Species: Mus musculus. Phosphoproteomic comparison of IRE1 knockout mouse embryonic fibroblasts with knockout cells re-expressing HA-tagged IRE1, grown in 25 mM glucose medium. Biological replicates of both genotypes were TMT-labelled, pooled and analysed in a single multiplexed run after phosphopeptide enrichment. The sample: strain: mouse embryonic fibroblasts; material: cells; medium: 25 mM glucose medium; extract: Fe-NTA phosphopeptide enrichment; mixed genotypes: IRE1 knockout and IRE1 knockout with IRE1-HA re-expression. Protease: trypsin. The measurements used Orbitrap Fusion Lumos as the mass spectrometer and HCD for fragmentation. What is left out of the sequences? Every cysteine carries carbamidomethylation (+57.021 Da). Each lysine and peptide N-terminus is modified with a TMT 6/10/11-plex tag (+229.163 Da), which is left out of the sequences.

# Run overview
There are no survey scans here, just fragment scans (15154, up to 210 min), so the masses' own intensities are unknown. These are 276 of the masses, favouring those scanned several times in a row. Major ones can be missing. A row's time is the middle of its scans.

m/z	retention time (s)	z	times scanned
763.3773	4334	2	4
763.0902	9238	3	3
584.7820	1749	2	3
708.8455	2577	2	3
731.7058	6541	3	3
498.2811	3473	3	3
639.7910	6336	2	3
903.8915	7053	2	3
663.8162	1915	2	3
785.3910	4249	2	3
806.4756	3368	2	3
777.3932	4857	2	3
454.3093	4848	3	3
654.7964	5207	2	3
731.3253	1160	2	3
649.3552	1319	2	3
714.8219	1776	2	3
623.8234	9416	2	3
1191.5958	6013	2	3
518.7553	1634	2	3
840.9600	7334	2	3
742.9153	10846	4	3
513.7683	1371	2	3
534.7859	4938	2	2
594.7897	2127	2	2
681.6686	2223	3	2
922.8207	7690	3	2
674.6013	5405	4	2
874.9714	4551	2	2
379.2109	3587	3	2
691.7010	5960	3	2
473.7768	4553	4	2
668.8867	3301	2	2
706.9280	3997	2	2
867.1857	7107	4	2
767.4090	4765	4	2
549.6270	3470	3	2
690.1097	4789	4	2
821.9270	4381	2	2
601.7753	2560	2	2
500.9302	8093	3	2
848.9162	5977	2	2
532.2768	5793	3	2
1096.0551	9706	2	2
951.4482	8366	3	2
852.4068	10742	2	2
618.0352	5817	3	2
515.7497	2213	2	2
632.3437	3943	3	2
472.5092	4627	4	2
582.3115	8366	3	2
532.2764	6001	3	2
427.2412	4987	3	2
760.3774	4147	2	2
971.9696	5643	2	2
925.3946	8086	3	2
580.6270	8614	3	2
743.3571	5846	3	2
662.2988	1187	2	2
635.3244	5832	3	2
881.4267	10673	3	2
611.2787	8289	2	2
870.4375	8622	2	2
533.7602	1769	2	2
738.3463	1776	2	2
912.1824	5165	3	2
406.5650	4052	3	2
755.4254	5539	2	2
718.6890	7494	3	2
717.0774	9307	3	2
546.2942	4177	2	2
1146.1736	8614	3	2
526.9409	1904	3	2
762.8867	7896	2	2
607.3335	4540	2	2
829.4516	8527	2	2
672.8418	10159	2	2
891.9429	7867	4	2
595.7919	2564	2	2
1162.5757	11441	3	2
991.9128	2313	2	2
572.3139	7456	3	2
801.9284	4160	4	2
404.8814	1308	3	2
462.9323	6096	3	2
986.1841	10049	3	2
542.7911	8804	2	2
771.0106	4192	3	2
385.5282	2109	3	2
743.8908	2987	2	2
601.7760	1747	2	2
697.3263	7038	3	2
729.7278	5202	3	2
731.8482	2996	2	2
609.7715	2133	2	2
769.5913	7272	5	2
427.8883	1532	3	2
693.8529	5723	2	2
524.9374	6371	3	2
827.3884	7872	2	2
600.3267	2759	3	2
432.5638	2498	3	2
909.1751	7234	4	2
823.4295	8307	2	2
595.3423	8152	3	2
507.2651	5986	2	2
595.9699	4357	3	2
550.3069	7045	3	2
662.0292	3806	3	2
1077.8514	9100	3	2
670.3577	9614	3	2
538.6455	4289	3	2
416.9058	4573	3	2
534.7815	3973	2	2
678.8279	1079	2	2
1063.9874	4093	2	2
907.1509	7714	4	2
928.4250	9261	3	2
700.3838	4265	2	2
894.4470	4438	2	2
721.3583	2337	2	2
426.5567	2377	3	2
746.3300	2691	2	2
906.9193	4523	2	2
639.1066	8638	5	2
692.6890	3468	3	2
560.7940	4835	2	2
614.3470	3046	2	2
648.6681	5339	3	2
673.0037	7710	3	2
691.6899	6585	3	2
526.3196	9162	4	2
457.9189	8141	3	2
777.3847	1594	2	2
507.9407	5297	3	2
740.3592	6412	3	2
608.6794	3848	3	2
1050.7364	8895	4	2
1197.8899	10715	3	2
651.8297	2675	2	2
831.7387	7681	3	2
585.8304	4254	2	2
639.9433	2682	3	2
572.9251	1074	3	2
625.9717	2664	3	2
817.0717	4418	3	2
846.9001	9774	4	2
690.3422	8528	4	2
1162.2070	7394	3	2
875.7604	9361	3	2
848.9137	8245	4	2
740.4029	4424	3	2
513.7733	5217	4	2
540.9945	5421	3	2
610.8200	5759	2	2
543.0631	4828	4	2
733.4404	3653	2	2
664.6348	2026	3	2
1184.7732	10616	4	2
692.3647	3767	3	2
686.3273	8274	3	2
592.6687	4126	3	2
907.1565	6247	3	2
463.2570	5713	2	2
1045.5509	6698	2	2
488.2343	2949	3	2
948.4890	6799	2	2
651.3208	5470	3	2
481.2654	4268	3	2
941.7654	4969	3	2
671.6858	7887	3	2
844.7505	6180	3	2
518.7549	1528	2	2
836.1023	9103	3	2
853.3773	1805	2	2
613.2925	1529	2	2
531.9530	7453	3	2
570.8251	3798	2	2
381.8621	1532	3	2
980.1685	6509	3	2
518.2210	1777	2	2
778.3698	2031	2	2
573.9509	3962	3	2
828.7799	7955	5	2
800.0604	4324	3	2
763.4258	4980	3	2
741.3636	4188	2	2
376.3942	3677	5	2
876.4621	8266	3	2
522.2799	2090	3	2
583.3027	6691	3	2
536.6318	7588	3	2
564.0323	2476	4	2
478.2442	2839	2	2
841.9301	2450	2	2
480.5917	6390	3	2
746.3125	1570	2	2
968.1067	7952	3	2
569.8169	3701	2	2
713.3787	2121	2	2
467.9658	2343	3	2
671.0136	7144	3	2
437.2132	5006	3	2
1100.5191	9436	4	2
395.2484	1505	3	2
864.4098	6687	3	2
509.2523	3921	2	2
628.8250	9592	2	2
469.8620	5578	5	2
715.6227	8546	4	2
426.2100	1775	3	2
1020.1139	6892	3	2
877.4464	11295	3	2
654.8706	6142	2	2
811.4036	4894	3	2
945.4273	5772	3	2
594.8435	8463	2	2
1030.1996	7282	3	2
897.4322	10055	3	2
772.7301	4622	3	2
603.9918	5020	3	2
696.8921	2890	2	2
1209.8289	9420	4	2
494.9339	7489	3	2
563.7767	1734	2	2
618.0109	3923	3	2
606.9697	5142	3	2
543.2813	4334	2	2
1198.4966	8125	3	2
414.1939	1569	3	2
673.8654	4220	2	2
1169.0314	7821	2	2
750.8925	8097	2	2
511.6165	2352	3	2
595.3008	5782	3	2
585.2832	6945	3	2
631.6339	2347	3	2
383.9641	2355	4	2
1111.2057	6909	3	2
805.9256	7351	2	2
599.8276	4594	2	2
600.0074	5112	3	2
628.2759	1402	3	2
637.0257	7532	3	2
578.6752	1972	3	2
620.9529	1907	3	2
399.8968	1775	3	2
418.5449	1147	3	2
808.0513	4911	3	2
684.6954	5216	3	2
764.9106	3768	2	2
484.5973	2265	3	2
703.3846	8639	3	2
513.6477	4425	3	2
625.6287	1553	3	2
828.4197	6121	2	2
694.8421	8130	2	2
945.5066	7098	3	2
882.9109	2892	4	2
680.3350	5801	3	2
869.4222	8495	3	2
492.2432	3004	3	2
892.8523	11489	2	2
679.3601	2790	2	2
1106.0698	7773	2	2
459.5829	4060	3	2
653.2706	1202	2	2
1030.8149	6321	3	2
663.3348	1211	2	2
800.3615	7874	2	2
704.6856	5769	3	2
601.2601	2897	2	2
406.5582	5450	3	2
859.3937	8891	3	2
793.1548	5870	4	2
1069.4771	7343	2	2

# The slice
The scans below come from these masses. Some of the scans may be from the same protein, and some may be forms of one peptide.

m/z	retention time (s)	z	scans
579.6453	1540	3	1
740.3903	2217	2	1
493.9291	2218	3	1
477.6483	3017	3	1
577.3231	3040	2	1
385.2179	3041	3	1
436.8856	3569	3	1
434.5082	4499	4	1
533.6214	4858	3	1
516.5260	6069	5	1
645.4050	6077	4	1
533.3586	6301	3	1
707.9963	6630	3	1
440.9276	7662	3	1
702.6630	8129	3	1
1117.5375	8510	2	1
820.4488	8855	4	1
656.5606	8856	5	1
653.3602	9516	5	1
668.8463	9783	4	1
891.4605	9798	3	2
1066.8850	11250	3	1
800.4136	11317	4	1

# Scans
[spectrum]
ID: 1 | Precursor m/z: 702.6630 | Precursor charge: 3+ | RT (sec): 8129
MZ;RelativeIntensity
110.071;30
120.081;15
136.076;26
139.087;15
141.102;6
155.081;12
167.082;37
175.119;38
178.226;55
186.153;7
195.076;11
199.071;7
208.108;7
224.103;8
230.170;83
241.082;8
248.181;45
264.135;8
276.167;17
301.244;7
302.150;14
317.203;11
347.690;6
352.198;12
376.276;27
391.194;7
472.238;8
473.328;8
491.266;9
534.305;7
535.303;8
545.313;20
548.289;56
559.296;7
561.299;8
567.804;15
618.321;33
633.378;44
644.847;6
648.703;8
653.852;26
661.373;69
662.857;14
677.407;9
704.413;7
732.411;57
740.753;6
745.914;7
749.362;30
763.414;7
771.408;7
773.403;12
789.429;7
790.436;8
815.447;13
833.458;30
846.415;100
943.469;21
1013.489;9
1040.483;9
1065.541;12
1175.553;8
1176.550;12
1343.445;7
Assignments: 175.119 y1, 391.194 y3, 561.299 y5, 618.321 y6, 749.362 y7, 846.415 y8, 943.469 y9, 472.238 y9^2+, 317.203 b1, 491.266 b3, 548.289 b4, 661.373 b5, 732.411 b6, 833.458 b7, 1175.553 y11-H3PO4, 815.447 b7-H2O, 1065.541 b9-H3PO4, 633.378 a5, 704.413 a6, 136.076 immonium Y, 230.170 intact tag, 1176.550 y11-H3PO4 13C
Candidate peptides:
#1 SSSGLATYS[Phospho]PPMGAVSER, probability 99%

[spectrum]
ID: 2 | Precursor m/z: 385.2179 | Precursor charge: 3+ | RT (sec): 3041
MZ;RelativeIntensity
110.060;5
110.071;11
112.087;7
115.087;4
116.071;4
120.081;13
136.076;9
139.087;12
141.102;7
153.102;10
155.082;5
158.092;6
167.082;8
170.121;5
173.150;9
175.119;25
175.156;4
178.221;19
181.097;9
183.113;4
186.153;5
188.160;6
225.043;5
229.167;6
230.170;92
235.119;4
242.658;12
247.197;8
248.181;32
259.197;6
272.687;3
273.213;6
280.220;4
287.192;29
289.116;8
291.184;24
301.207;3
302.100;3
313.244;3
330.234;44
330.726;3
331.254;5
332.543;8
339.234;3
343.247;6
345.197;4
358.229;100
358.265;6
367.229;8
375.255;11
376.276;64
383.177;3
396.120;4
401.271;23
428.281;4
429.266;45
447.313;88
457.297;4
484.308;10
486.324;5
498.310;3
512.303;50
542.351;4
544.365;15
Assignments: 376.276 y1, 447.313 y2, 544.365 y3, 272.687 y3^2+, 287.192 b1, 358.229 b2, 429.266 b3, 358.265 y1-H2O, 512.303 b4-H3PO4, 259.197 a1, 330.234 a2, 401.271 a3, 230.170 intact tag
Candidate peptides:
#1 GAAT[Phospho]PAK, probability 99%

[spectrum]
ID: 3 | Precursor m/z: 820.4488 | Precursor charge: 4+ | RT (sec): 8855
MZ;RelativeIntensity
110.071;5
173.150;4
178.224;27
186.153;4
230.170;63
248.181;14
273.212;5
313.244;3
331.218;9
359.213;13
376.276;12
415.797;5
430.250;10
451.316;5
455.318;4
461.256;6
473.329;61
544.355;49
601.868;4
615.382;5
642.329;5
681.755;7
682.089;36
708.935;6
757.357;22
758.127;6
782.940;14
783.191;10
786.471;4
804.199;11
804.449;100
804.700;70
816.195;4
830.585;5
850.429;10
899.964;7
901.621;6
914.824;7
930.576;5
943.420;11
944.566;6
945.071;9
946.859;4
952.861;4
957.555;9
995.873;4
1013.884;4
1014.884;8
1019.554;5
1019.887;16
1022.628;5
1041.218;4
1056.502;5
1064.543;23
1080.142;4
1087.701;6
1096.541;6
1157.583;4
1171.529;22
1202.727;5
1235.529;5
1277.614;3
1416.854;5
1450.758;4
Assignments: 376.276 y1, 473.329 y2, 830.585 y3, 415.797 y3^2+, 901.621 y4, 451.316 y4^2+, 1087.701 y5, 544.355 y5^2+, 1202.727 y6, 601.868 y6^2+, 1416.854 y8, 708.935 y8^2+, 1022.628 y12^2+, 682.089 y12^3+, 1080.142 y13^2+, 758.127 y14^3+, 359.213 b1, 430.250 b2, 1235.529 b9, 1096.541 b16^2+, 455.318 y2-H2O, 642.329 b4-CH4SO, 757.357 b5-CH4SO, 943.420 b7-CH4SO, 1056.502 b8-CH4SO, 1171.529 b9-CH4SO, 331.218 a1, 804.449 parent-CH4SO^4+, 816.195 parent-NH3^4+, 615.382 internal WAK, 230.170 intact tag, 804.700 parent-CH4SO^4+ 13C
Candidate peptides:
#1 EAM[Oxidation]EDGEIDGNKVTLDWAKPK, probability 99%

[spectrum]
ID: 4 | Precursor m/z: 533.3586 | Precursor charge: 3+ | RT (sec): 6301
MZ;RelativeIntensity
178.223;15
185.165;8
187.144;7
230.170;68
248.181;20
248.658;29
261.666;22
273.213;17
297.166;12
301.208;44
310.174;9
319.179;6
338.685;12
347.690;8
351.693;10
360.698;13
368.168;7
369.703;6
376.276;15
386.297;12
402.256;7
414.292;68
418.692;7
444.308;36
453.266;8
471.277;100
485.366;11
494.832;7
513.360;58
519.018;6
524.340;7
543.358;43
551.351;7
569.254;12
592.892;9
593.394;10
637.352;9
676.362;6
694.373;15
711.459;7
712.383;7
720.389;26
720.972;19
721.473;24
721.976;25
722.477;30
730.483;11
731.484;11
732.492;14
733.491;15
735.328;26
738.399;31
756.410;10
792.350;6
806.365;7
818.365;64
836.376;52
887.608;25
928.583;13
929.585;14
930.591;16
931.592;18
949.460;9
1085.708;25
Assignments: 376.276 y1, 887.608 y4, 444.308 y4^2+, 494.832 y5^2+, 1085.708 y6, 543.358 y6^2+, 592.892 y7^2+, 301.208 b1, 414.292 b2, 513.360 b3, 711.459 b5, 273.213 a1, 386.297 a2, 485.366 a3, 230.170 intact tag, 593.394 y7^2+ 13C
Candidate peptides:
#1 ALVPTPGKK, probability 99%

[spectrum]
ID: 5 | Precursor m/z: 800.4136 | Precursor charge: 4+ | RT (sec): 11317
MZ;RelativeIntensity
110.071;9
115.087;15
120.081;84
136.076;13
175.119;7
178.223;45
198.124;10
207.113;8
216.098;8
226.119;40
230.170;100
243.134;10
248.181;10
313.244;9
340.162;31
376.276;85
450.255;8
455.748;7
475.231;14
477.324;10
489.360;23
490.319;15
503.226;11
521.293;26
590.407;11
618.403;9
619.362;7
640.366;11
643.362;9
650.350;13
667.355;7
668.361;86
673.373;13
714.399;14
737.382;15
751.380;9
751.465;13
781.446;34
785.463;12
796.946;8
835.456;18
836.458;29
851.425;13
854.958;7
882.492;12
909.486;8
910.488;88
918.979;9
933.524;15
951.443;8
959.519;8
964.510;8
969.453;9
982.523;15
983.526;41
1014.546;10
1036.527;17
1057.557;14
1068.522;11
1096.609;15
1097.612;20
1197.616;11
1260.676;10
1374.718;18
Assignments: 376.276 y1, 490.319 y2, 650.350 y3, 737.382 y4, 851.425 y5, 964.510 y6, 796.946 y10^2+, 918.979 y12^2+, 450.255 b2, 521.293 b3, 668.361 b4, 781.446 b5, 910.488 b6, 1057.557 b7, 1197.616 b9-H2O, 640.366 a4, 882.492 a6, 243.134 internal IE, 673.373 internal EDAK, 120.081 immonium F, 136.076 immonium Y, 230.170 intact tag
Candidate peptides:
#1 GYAFIEFASFEDAKEALNSCNK, probability 99%

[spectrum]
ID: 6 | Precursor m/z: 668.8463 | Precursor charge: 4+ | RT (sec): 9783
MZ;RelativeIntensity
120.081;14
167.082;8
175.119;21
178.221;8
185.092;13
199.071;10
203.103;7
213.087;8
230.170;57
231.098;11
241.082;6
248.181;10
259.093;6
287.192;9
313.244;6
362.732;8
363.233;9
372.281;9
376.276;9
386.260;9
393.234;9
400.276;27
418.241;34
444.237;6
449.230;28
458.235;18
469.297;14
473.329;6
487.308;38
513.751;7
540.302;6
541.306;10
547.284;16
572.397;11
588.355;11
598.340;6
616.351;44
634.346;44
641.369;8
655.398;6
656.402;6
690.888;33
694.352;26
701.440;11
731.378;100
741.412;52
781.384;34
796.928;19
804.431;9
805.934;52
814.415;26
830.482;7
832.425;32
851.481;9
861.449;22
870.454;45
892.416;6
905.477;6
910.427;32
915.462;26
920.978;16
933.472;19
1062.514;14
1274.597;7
Assignments: 175.119 y1, 418.241 y4, 547.284 y5, 694.352 y6, 781.384 y7, 910.427 y8, 634.346 y9^2+, 690.888 y10^2+, 741.412 y11^2+, 805.934 y12^2+, 870.454 y13^2+, 920.978 y14^2+, 287.192 b1, 400.276 b2, 487.308 b3, 616.351 b4, 731.378 b5, 832.425 b6, 933.472 b7, 1062.514 b8, 892.416 y8-H2O, 796.928 y12-H2O^2+, 861.449 y13-H2O^2+, 469.297 b3-H2O, 598.340 b4-H2O, 814.415 b6-H2O, 915.462 b7-H2O, 1274.597 b10-H2O, 372.281 a2, 588.355 a4, 804.431 a6, 905.477 a7, 185.092 internal TT-H2O, 203.103 internal TT, 213.087 internal TE-H2O, 231.098 internal TE, 241.082 internal EE-H2O, 259.093 internal EE, 572.397 internal TLK, 701.440 internal ETLK, 120.081 immonium F, 230.170 intact tag
Candidate peptides:
#1 GLSEDTTEETLKESFEGSVR, probability 99%

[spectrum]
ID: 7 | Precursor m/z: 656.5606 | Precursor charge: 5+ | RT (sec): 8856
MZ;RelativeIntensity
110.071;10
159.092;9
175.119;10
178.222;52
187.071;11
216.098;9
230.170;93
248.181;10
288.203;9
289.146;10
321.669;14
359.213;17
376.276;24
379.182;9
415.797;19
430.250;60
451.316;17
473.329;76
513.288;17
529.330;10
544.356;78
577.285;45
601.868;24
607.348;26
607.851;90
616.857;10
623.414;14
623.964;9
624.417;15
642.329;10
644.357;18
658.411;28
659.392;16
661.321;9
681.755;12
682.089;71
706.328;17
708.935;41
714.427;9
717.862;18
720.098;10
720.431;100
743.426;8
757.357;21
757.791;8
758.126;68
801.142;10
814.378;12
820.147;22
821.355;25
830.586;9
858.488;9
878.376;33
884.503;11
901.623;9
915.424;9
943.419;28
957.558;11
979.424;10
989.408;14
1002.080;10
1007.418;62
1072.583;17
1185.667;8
The same neutral mass as scan 3, in a different charge state and at about the same time. Recurring here: scan 3's y3^2+, y4, y4^2+, y5^2+, y6^2+, y8^2+, y12^3+ and y14^3+.
Assignments: 376.276 y1, 473.329 y2, 830.586 y3, 415.797 y3^2+, 901.623 y4, 451.316 y4^2+, 544.356 y5^2+, 601.868 y6^2+, 658.411 y7^2+, 708.935 y8^2+, 682.089 y12^3+, 720.431 y13^3+, 758.126 y14^3+, 801.142 y15^3+, 820.147 y16^3+, 858.488 y17^3+, 359.213 b1, 430.250 b2, 577.285 b3, 706.328 b4, 821.355 b5, 878.376 b6, 1007.418 b7, 513.288 b3-CH4SO, 642.329 b4-CH4SO, 757.357 b5-CH4SO, 814.378 b6-CH4SO, 943.419 b7-CH4SO, 989.408 b7-H2O, 979.424 a7, 187.071 internal GE, 529.330 internal GNK, 644.357 internal DGNK, 159.092 immonium W, 230.170 intact tag
Candidate peptides:
#1 EAM[Oxidation]EDGEIDGNKVTLDWAKPK, probability 99%

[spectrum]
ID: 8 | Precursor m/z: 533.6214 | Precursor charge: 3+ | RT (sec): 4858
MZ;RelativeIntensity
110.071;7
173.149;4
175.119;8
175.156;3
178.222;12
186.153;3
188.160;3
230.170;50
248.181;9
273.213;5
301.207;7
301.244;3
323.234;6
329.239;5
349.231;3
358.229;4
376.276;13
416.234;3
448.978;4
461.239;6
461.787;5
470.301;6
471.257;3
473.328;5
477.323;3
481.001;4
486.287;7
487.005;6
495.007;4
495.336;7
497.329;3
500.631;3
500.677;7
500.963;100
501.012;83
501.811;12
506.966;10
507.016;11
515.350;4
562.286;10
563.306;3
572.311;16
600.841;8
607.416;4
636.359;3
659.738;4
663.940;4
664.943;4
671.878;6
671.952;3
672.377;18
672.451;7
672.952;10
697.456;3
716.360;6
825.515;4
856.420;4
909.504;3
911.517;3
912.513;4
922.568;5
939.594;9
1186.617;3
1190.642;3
Assignments: 376.276 y1, 323.234 y3^2+, 301.207 b1, 461.239 b2, 562.286 b3, 716.360 b5, 515.350 y2-NH3, 939.594 y7-H3PO4, 470.301 y7-H3PO4^2+, 600.841 y9-H3PO4^2+, 856.420 b7-H3PO4, 563.306 b9-H3PO4^2+, 273.213 a1, 500.963 parent-H3PO4^3+, 230.170 intact tag
Candidate peptides:
#1 ACTPGAS[Phospho]LRK, probability 99%

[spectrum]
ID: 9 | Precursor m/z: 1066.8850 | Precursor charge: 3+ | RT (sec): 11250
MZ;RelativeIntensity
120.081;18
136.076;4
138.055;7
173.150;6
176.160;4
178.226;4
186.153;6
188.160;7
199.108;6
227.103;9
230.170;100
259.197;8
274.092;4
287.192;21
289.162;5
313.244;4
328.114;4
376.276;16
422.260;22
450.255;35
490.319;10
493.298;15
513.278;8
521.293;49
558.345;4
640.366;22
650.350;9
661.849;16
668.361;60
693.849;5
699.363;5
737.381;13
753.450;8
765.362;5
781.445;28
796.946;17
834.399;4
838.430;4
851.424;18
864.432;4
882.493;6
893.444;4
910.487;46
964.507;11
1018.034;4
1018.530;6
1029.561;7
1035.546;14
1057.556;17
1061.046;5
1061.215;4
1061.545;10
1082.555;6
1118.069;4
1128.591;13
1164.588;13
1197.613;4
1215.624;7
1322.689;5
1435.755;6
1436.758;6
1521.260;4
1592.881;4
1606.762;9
Same neutral mass as scan 5, in a different charge state. The peaks in common include that scan's b7, y1, y2, y3, y4, y5, y6 and y10^2+.
Assignments: 376.276 y1, 490.319 y2, 650.350 y3, 737.381 y4, 851.424 y5, 964.507 y6, 1035.546 y7, 1164.588 y8, 1592.881 y10, 796.946 y10^2+, 287.192 b1, 450.255 b2, 521.293 b3, 668.361 b4, 781.445 b5, 910.487 b6, 1057.556 b7, 1128.591 b8, 1215.624 b9, 1606.762 b12, 1018.034 b14^2+, 1082.555 b15^2+, 1118.069 b16^2+, 834.399 y5-NH3, 1197.613 b9-H2O, 259.197 a1, 422.260 a2, 493.298 a3, 640.366 a4, 753.450 a5, 882.493 a6, 1029.561 a7, 1061.215 parent-NH3^3+, 558.345 internal AKE, 120.081 immonium F, 136.076 immonium Y, 230.170 intact tag, 1018.530 b14^2+ 13C, 1061.545 parent-NH3^3+ 13C
Candidate peptides:
#1 GYAFIEFASFEDAKEALNSCNK, probability 99%

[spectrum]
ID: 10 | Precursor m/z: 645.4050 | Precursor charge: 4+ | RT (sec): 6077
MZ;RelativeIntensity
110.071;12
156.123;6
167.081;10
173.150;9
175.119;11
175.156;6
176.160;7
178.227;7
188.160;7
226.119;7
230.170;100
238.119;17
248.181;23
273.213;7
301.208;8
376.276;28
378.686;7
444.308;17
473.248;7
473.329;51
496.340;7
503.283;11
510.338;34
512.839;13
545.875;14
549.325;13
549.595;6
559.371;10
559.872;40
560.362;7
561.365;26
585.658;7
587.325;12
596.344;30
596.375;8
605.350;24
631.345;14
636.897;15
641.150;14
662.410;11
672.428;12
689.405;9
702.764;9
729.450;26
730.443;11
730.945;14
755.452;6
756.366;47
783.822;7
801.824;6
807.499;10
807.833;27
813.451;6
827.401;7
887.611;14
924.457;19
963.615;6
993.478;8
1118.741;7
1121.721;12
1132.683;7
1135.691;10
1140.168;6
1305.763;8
Assignments: 376.276 y1, 473.329 y2, 887.611 y4, 444.308 y4^2+, 512.839 y5^2+, 1121.721 y6, 561.365 y6^2+, 730.945 y9^2+, 301.208 b1, 549.325 b3, 662.410 b4, 510.338 b5^2+, 1118.741 b6, 559.872 b6^2+, 672.428 b8^2+, 729.450 b9^2+, 702.764 b13^3+, 273.213 a1, 641.150 parent-NH3^4+, 110.071 immonium H, 230.170 intact tag
Candidate peptides:
#1 ATFIKVPQNPHGKPK, probability 99%

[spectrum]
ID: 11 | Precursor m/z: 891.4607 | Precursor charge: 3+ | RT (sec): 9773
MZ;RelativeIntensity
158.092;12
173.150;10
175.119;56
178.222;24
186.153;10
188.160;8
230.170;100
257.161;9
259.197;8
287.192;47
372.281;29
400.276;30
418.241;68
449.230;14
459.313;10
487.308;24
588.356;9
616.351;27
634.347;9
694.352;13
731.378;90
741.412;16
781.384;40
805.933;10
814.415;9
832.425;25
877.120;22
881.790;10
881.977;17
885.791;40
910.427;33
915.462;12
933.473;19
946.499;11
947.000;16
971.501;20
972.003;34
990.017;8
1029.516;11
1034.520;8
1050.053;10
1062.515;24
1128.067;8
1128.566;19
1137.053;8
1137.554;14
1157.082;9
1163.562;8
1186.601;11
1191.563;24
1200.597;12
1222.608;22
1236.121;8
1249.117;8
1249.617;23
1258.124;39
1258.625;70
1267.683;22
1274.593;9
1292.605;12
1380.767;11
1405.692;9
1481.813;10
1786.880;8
Same neutral mass as scan 6, at another charge and at about the same time. Shared peaks include that scan's y1, y4, y6, y7, y8, y9^2+, y11^2+ and y12^2+.
Assignments: 175.119 y1, 418.241 y4, 694.352 y6, 781.384 y7, 910.427 y8, 1267.683 y9, 634.347 y9^2+, 1380.767 y10, 1481.813 y11, 741.412 y11^2+, 805.933 y12^2+, 971.501 y15^2+, 1137.053 y18^2+, 287.192 b1, 400.276 b2, 487.308 b3, 616.351 b4, 731.378 b5, 832.425 b6, 933.473 b7, 1062.515 b8, 1191.563 b9, 1292.605 b10, 1405.692 b11, 881.977 b12^2+, 946.499 b13^2+, 990.017 b14^2+, 1128.067 b16^2+, 158.092 y1-NH3, 257.161 y2-NH3, 814.415 b6-H2O, 915.462 b7-H2O, 1274.593 b10-H2O, 259.197 a1, 372.281 a2, 459.313 a3, 588.356 a4, 1034.520 a8, 1163.562 a9, 885.791 parent-NH3^3+, 230.170 intact tag, 947.000 b13^2+ 13C, 972.003 y15^2+ 13C, 1128.566 b16^2+ 13C, 1137.554 y18^2+ 13C
Candidate peptides:
#1 GLSEDTTEETLKESFEGSVR, probability 99%

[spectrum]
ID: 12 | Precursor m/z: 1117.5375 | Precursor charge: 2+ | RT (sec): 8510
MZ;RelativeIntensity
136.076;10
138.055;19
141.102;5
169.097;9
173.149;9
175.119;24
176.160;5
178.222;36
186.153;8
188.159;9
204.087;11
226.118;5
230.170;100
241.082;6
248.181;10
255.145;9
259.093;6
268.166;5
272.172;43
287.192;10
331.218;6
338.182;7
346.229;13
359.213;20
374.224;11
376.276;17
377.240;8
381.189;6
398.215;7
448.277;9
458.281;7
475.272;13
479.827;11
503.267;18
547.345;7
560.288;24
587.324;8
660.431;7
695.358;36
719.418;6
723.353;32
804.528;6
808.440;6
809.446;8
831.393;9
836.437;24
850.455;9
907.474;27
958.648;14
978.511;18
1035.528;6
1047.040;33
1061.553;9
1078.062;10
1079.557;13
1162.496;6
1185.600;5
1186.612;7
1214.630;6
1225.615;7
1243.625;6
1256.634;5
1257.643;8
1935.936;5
Assignments: 175.119 y1, 272.172 y2, 287.192 b1, 374.224 b2, 503.267 b3, 560.288 b4, 723.353 b5, 836.437 b6, 907.474 b7, 978.511 b8, 1079.557 b9, 255.145 y2-NH3, 1061.553 b9-H2O, 346.229 a2, 475.272 a3, 695.358 a5, 808.440 a6, 268.166 internal PAV, 136.076 immonium Y, 230.170 intact tag
Candidate peptides:
#1 GSEGYLAATYPAVGQTS[Phospho]PR, probability 95%

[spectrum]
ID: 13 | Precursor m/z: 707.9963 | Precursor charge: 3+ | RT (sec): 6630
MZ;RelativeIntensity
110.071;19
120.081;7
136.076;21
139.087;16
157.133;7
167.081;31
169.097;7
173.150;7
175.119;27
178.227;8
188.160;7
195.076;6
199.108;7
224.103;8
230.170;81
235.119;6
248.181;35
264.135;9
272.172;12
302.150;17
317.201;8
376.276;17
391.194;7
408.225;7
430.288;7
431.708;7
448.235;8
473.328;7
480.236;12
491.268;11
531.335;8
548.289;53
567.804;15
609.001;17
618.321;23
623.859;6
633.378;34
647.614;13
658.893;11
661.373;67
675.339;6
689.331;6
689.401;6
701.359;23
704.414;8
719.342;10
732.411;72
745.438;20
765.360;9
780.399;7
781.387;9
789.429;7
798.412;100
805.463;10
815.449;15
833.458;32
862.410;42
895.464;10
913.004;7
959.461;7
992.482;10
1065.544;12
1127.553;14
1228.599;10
Relative to scan 1, this peptide measures about 16.00 Da heavier. Shared peaks include that scan's b3, b4, b5, b6, b7, y1, y3 and y6. Moved by the same mass, divided by the ion's charge: scan 1's y7 to 765.360, y8 to 862.410, y9 to 959.461, y9^2+ to 480.236.
Assignments: 175.119 y1, 391.194 y3, 618.321 y6, 765.360 y7, 862.410 y8, 431.708 y8^2+, 959.461 y9, 480.236 y9^2+, 317.201 b1, 491.268 b3, 548.289 b4, 661.373 b5, 732.411 b6, 833.458 b7, 701.359 y7-CH4SO, 798.412 y8-CH4SO, 895.464 y9-CH4SO, 448.235 y9-CH4SO^2+, 815.449 b7-H2O, 1065.544 b9-H3PO4, 633.378 a5, 704.414 a6, 805.463 a7, 675.339 parent-H3PO4^3+, 136.076 immonium Y, 230.170 intact tag
Candidate peptides:
#1 SSSGLATYS[Phospho]PPM[Oxidation]GAVSER, probability 98%

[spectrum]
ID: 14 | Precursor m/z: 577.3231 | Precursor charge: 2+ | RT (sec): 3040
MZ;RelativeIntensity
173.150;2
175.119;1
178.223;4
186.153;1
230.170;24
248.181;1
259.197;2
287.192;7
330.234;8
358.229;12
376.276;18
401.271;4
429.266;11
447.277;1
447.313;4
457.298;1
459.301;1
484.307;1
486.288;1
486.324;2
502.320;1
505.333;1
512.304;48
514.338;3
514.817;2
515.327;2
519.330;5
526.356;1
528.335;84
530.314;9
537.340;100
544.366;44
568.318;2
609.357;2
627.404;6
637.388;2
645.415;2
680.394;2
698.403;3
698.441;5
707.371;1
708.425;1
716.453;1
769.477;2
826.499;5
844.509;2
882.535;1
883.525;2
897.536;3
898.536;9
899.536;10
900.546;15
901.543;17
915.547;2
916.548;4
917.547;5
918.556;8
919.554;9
The same neutral mass as scan 2, at another charge and at about the same time. Shared peaks include that scan's b1, b2, b3, y1, y2 and y3.
Assignments: 376.276 y1, 447.313 y2, 544.366 y3, 287.192 b1, 358.229 b2, 429.266 b3, 526.356 y3-H2O, 627.404 y4-H3PO4, 707.371 y4-H2O, 698.441 y5-H3PO4, 769.477 y6-H3PO4, 512.304 b4-H3PO4, 609.357 b5-H3PO4, 680.394 b6-H3PO4, 259.197 a1, 330.234 a2, 401.271 a3, 528.335 parent-H3PO4^2+, 568.318 parent-H2O^2+, 230.170 intact tag
Candidate peptides:
#1 GAAT[Phospho]PAK, probability 99%

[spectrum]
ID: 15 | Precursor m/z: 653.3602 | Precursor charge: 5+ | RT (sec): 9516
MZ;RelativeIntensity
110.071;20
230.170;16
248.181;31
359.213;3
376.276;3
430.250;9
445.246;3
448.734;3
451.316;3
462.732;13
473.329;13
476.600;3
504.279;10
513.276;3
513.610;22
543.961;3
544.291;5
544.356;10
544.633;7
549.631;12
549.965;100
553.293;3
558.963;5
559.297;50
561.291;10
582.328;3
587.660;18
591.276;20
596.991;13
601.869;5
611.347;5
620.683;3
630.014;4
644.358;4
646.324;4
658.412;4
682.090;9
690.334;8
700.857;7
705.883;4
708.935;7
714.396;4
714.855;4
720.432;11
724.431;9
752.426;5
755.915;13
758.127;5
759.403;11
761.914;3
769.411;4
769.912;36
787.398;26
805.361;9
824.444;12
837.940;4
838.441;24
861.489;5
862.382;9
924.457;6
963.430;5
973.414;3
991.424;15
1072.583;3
Against scan 3, this peptide measures about 16.00 Da lighter. Shared peaks include that scan's y1, y2, y4^2+, y5^2+, y6^2+, y8^2+, y12^3+ and y14^3+.
Assignments: 376.276 y1, 473.329 y2, 451.316 y4^2+, 544.356 y5^2+, 601.869 y6^2+, 658.412 y7^2+, 708.935 y8^2+, 682.090 y12^3+, 720.432 y13^3+, 758.127 y14^3+, 359.213 b1, 430.250 b2, 561.291 b3, 690.334 b4, 805.361 b5, 862.382 b6, 991.424 b7, 973.414 b7-H2O, 963.430 a7, 230.170 intact tag
Candidate peptides:
#1 EAMEDGEIDGNKVTLDWAKPK, probability 99%

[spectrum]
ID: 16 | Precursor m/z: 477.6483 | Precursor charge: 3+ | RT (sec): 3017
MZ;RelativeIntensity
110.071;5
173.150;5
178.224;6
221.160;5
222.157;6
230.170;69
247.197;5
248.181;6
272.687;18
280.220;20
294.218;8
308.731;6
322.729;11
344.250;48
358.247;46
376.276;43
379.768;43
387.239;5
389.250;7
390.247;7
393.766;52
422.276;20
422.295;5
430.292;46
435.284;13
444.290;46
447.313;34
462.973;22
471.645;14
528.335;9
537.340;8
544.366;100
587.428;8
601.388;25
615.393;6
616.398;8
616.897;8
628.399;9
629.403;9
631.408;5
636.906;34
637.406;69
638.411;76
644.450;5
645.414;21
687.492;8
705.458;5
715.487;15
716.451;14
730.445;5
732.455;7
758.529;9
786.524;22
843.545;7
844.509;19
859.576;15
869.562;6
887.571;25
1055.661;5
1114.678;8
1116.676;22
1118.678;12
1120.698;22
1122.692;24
Compared with scan 2, this peptide measures about 277.29 Da heavier. The peaks in common include scan 2's y1, y2, y3 and y3^2+.
Assignments: 376.276 y1, 447.313 y2, 544.366 y3, 272.687 y3^2+, 645.414 y4, 716.451 y5, 844.509 y7, 587.428 b1, 294.218 b1^2+, 644.450 b2, 322.729 b2^2+, 715.487 b3, 358.247 b3^2+, 786.524 b4, 393.766 b4^2+, 887.571 b5, 444.290 b5^2+, 1055.661 b7, 528.335 b7^2+, 869.562 b5-H2O, 435.284 b5-H2O^2+, 687.492 a3, 758.529 a4, 859.576 a5, 471.645 parent-H2O^3+, 230.170 intact tag
Candidate peptides:
#1 KGAATPAK, probability 99%

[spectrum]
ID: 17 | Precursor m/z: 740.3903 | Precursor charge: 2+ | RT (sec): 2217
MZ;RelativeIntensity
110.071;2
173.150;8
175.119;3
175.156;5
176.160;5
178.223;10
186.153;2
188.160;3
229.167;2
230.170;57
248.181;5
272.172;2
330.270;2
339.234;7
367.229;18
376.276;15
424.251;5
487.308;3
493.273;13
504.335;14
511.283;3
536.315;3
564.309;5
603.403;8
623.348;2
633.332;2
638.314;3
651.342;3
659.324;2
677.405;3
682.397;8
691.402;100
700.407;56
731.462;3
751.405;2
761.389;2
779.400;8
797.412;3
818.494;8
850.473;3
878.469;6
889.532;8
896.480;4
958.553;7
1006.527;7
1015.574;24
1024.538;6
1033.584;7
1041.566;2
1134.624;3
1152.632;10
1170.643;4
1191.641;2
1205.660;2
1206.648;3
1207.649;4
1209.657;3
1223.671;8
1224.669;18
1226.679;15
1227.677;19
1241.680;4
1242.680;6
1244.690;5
Assignments: 376.276 y1, 504.335 y2, 603.403 y3, 731.462 y4, 818.494 y5, 889.532 y6, 367.229 b1, 424.251 b2, 487.308 y2-NH3, 958.553 y7-H3PO4, 1015.574 y8-H3PO4, 493.273 b3-H3PO4, 564.309 b4-H3PO4, 651.342 b5-H3PO4, 779.400 b6-H3PO4, 878.469 b7-H3PO4, 1006.527 b8-H3PO4, 339.234 a1, 691.402 parent-H3PO4^2+, 110.071 immonium H, 230.170 intact tag
Candidate peptides:
#1 HGS[Phospho]ASQVQK, probability 98%

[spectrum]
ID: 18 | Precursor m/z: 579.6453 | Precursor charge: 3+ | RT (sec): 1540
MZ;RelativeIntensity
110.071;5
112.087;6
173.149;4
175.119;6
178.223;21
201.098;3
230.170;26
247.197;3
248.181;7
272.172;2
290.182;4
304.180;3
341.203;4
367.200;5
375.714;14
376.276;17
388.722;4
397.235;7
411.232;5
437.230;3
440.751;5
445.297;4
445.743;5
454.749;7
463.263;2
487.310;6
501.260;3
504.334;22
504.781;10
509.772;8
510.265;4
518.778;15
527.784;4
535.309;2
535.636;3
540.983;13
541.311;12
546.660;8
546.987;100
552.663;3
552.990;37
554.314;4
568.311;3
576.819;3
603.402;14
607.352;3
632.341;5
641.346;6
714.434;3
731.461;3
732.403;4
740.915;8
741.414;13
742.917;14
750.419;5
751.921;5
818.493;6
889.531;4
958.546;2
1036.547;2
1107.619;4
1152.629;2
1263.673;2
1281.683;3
Compared with scan 17, this peptide measures about 257.15 Da heavier. Shared peaks include that scan's y1, y2, y3, y4, y5 and y6.
Assignments: 376.276 y1, 504.334 y2, 603.402 y3, 731.461 y4, 818.493 y5, 889.531 y6, 341.203 b4^2+, 714.434 y4-NH3, 958.546 y7-H3PO4, 1152.629 y9-H3PO4, 576.819 y9-H3PO4^2+, 607.352 b3-NH3, 304.180 b3-NH3^2+, 750.419 b5-H3PO4, 375.714 b5-H3PO4^2+, 411.232 b6-H3PO4^2+, 454.749 b7-H3PO4^2+, 1036.547 b8-H3PO4, 518.778 b8-H3PO4^2+, 568.311 b9-H3PO4^2+, 1263.673 b10-H3PO4, 632.341 b10-H3PO4^2+, 546.987 parent-H3PO4^3+, 110.071 immonium H, 112.087 immonium R-NH3, 230.170 intact tag
Candidate peptides:
#1 TRHGS[Phospho]ASQVQK, probability 99%

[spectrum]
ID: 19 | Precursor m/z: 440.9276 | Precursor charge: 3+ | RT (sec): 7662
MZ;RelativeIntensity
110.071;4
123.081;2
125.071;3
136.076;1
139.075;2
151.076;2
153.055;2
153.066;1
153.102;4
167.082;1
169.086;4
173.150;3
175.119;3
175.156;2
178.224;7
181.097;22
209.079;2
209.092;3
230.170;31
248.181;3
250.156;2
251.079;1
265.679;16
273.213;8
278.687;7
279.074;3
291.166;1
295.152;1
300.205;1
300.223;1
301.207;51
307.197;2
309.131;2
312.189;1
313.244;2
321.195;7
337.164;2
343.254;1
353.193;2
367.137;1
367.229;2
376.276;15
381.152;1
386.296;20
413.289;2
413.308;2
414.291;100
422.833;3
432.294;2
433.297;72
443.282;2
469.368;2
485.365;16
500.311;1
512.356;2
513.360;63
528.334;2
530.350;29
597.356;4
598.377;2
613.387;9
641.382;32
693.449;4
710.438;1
Compared with scan 4, the neutral mass is about 277.29 Da lighter. Shared peaks include that scan's b1, b2, b3 and y1.
Assignments: 376.276 y1, 433.297 y2, 530.350 y3, 265.679 y3^2+, 301.207 b1, 414.291 b2, 513.360 b3, 613.387 y4-H3PO4, 307.197 y4-H3PO4^2+, 710.438 y5-H3PO4, 693.449 b5-H3PO4, 273.213 a1, 386.296 a2, 485.365 a3, 251.079 internal PT[Phospho]-CO, 279.074 internal PT[Phospho], 230.170 intact tag
Candidate peptides:
#1 ALVPT[Phospho]PGK, probability 99%

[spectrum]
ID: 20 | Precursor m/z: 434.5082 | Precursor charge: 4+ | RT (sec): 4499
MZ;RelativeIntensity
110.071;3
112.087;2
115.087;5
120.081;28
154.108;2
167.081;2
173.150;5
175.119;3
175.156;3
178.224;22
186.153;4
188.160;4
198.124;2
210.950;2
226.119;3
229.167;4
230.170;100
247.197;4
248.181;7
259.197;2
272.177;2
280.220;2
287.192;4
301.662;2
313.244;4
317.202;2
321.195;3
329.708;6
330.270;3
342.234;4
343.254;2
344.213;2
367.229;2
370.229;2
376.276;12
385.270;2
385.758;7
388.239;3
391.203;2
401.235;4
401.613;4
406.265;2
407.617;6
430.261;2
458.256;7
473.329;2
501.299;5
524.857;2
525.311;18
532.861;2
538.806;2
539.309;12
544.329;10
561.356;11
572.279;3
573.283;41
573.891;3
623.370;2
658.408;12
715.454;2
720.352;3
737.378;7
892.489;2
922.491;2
Assignments: 376.276 y1, 561.356 y3, 658.408 y4, 329.708 y4^2+, 287.192 b1, 344.213 b2, 401.235 b3, 458.256 b4, 573.283 b5, 720.352 b6, 539.309 b7^2+, 544.329 y3-NH3, 321.195 y4-NH3^2+, 259.197 a1, 430.261 a4, 120.081 immonium F, 230.170 intact tag
Candidate peptides:
#1 GGGGDFKPQGK, probability 99%

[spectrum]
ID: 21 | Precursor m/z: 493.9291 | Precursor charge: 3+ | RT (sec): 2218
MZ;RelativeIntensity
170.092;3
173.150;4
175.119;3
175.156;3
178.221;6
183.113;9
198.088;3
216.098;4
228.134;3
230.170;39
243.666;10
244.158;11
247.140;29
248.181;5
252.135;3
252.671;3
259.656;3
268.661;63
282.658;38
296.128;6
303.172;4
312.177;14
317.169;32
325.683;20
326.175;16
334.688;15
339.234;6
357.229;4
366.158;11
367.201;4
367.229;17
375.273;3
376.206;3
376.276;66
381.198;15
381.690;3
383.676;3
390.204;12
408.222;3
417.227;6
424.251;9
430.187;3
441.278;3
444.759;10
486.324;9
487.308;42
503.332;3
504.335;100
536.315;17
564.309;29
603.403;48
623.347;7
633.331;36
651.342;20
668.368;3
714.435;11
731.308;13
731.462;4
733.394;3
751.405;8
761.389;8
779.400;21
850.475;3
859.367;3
The same neutral mass as scan 17, in a different charge state and at about the same time. Shared peaks include scan 17's b1, b2, y1, y2, y3 and y4.
Assignments: 376.276 y1, 504.335 y2, 252.671 y2^2+, 603.403 y3, 731.462 y4, 367.229 b1, 424.251 b2, 296.128 b3^2+, 486.324 y2-H2O, 487.308 y2-NH3, 244.158 y2-NH3^2+, 714.435 y4-NH3, 247.140 b3-H3PO4^2+, 564.309 b4-H3PO4, 282.658 b4-H3PO4^2+, 651.342 b5-H3PO4, 731.308 b5-H2O, 326.175 b5-H3PO4^2+, 366.158 b5-H2O^2+, 779.400 b6-H3PO4, 859.367 b6-H2O, 390.204 b6-H3PO4^2+, 430.187 b6-H2O^2+, 339.234 a1, 198.088 internal SQ-H2O, 216.098 internal SQ, 228.134 internal QV, 230.170 intact tag
Candidate peptides:
#1 HGS[Phospho]ASQVQK, probability 99%

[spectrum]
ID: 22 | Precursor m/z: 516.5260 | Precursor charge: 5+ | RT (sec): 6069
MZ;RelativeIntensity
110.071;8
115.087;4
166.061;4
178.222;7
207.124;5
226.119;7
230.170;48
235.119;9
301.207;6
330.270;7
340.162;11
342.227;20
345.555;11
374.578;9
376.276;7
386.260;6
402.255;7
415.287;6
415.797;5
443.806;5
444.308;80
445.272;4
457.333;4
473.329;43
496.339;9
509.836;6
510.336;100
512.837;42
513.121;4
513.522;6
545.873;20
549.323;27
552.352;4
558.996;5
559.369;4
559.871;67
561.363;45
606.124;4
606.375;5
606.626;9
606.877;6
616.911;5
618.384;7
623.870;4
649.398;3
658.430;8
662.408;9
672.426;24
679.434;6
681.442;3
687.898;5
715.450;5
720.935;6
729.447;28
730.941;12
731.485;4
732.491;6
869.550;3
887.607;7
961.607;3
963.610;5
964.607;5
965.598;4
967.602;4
The same neutral mass as scan 10, in a different charge state and at about the same time. Recurring here: scan 10's b9^2+, y1, y2, y4, y4^2+, y5^2+, y6^2+ and y9^2+.
Assignments: 376.276 y1, 473.329 y2, 415.797 y3^2+, 887.607 y4, 444.308 y4^2+, 512.837 y5^2+, 342.227 y5^3+, 561.363 y6^2+, 374.578 y6^3+, 618.384 y7^2+, 730.941 y9^2+, 301.207 b1, 402.255 b2, 549.323 b3, 662.408 b4, 510.336 b5^2+, 559.871 b6^2+, 672.426 b8^2+, 729.447 b9^2+, 720.935 b9-NH3^2+, 513.121 parent-NH3^5+, 207.124 internal PH-CO, 226.119 internal PQ, 235.119 internal PH, 340.162 internal PQN, 415.287 internal GK, 457.333 internal KV, 649.398 internal PHGK, 110.071 immonium H, 230.170 intact tag
Candidate peptides:
#1 ATFIKVPQNPHGKPK, probability 99%

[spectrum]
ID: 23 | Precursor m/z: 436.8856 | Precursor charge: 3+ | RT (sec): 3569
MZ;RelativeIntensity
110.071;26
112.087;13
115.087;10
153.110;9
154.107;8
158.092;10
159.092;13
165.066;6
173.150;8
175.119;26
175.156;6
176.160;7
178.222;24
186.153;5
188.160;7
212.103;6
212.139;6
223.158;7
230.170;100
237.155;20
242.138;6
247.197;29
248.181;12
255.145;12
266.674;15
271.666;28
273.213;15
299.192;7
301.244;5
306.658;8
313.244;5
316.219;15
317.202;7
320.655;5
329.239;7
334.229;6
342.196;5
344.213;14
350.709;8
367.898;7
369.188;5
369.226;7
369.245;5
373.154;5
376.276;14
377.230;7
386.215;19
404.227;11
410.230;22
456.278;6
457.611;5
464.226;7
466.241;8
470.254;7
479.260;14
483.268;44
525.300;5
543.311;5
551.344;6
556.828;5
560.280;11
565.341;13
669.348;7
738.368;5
Assignments: 175.119 y1, 386.215 y4, 483.268 y5, 242.138 y5^2+, 669.348 y6, 317.202 b1, 237.155 b2^2+, 320.655 b3^2+, 158.092 y1-NH3, 255.145 y2-NH3, 369.188 y4-NH3, 466.241 y5-NH3, 738.368 y7-H3PO4, 456.278 b2-NH3, 271.666 b3-H3PO4^2+, 470.254 b7-H3PO4^2+, 404.227 parent-H3PO4^3+, 212.103 internal PGG, 112.087 immonium R-NH3, 159.092 immonium W, 230.170 intact tag
Candidate peptides:
#1 SRS[Phospho]WPGGPR, probability 99%

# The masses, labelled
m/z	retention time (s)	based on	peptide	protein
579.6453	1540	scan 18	TRHGS[Phospho]ASQVQK	Nf1
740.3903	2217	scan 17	HGS[Phospho]ASQVQK	Nf1
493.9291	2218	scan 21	HGS[Phospho]ASQVQK	Nf1
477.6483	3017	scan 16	KGAATPAK	Ncl
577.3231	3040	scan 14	GAAT[Phospho]PAK	Ncl
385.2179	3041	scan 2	GAAT[Phospho]PAK	Ncl
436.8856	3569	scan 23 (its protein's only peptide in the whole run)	SRS[Phospho]WPGGPR	Ptov1 (rests on one peptide)
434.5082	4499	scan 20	GGGGDFKPQGK	Ncl
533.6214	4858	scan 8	ACTPGAS[Phospho]LRK	Nf1
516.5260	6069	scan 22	ATFIKVPQNPHGKPK	Ncl
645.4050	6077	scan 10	ATFIKVPQNPHGKPK	Ncl
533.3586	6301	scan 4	ALVPTPGKK	Ncl
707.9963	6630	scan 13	SSSGLATYS[Phospho]PPM[Oxidation]GAVSER	Nf1
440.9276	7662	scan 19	ALVPT[Phospho]PGK	Ncl
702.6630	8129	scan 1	SSSGLATYS[Phospho]PPMGAVSER	Nf1
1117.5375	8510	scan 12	GSEGYLAATYPAVGQTS[Phospho]PR	Nf1
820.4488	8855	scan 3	EAM[Oxidation]EDGEIDGNKVTLDWAKPK	Ncl
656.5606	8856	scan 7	EAM[Oxidation]EDGEIDGNKVTLDWAKPK	Ncl
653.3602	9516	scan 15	EAMEDGEIDGNKVTLDWAKPK	Ncl
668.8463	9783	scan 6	GLSEDTTEETLKESFEGSVR	Ncl
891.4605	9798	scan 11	GLSEDTTEETLKESFEGSVR	Ncl
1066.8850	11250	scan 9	GYAFIEFASFEDAKEALNSCNK	Ncl
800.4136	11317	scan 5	GYAFIEFASFEDAKEALNSCNK	Ncl

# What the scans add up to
- Scans 1, 8, 12, 13, 17, 18 and 21: 5 peptides of Neurofibromin (Nf1, Q04690). These scans cover residues 653-662, 858-875, 2501-2519 and 2815-2825 of its 2841 residues.
- Scans 2, 3, 4, 5, 6, 7, 9, 10, 11, 14, 15, 16, 19, 20 and 22: 9 peptides of Nucleolin (Ncl, P09405). These scans cover residues 117-132, 510-546, 575-594, 625-645 and 692-702 of its 707 residues.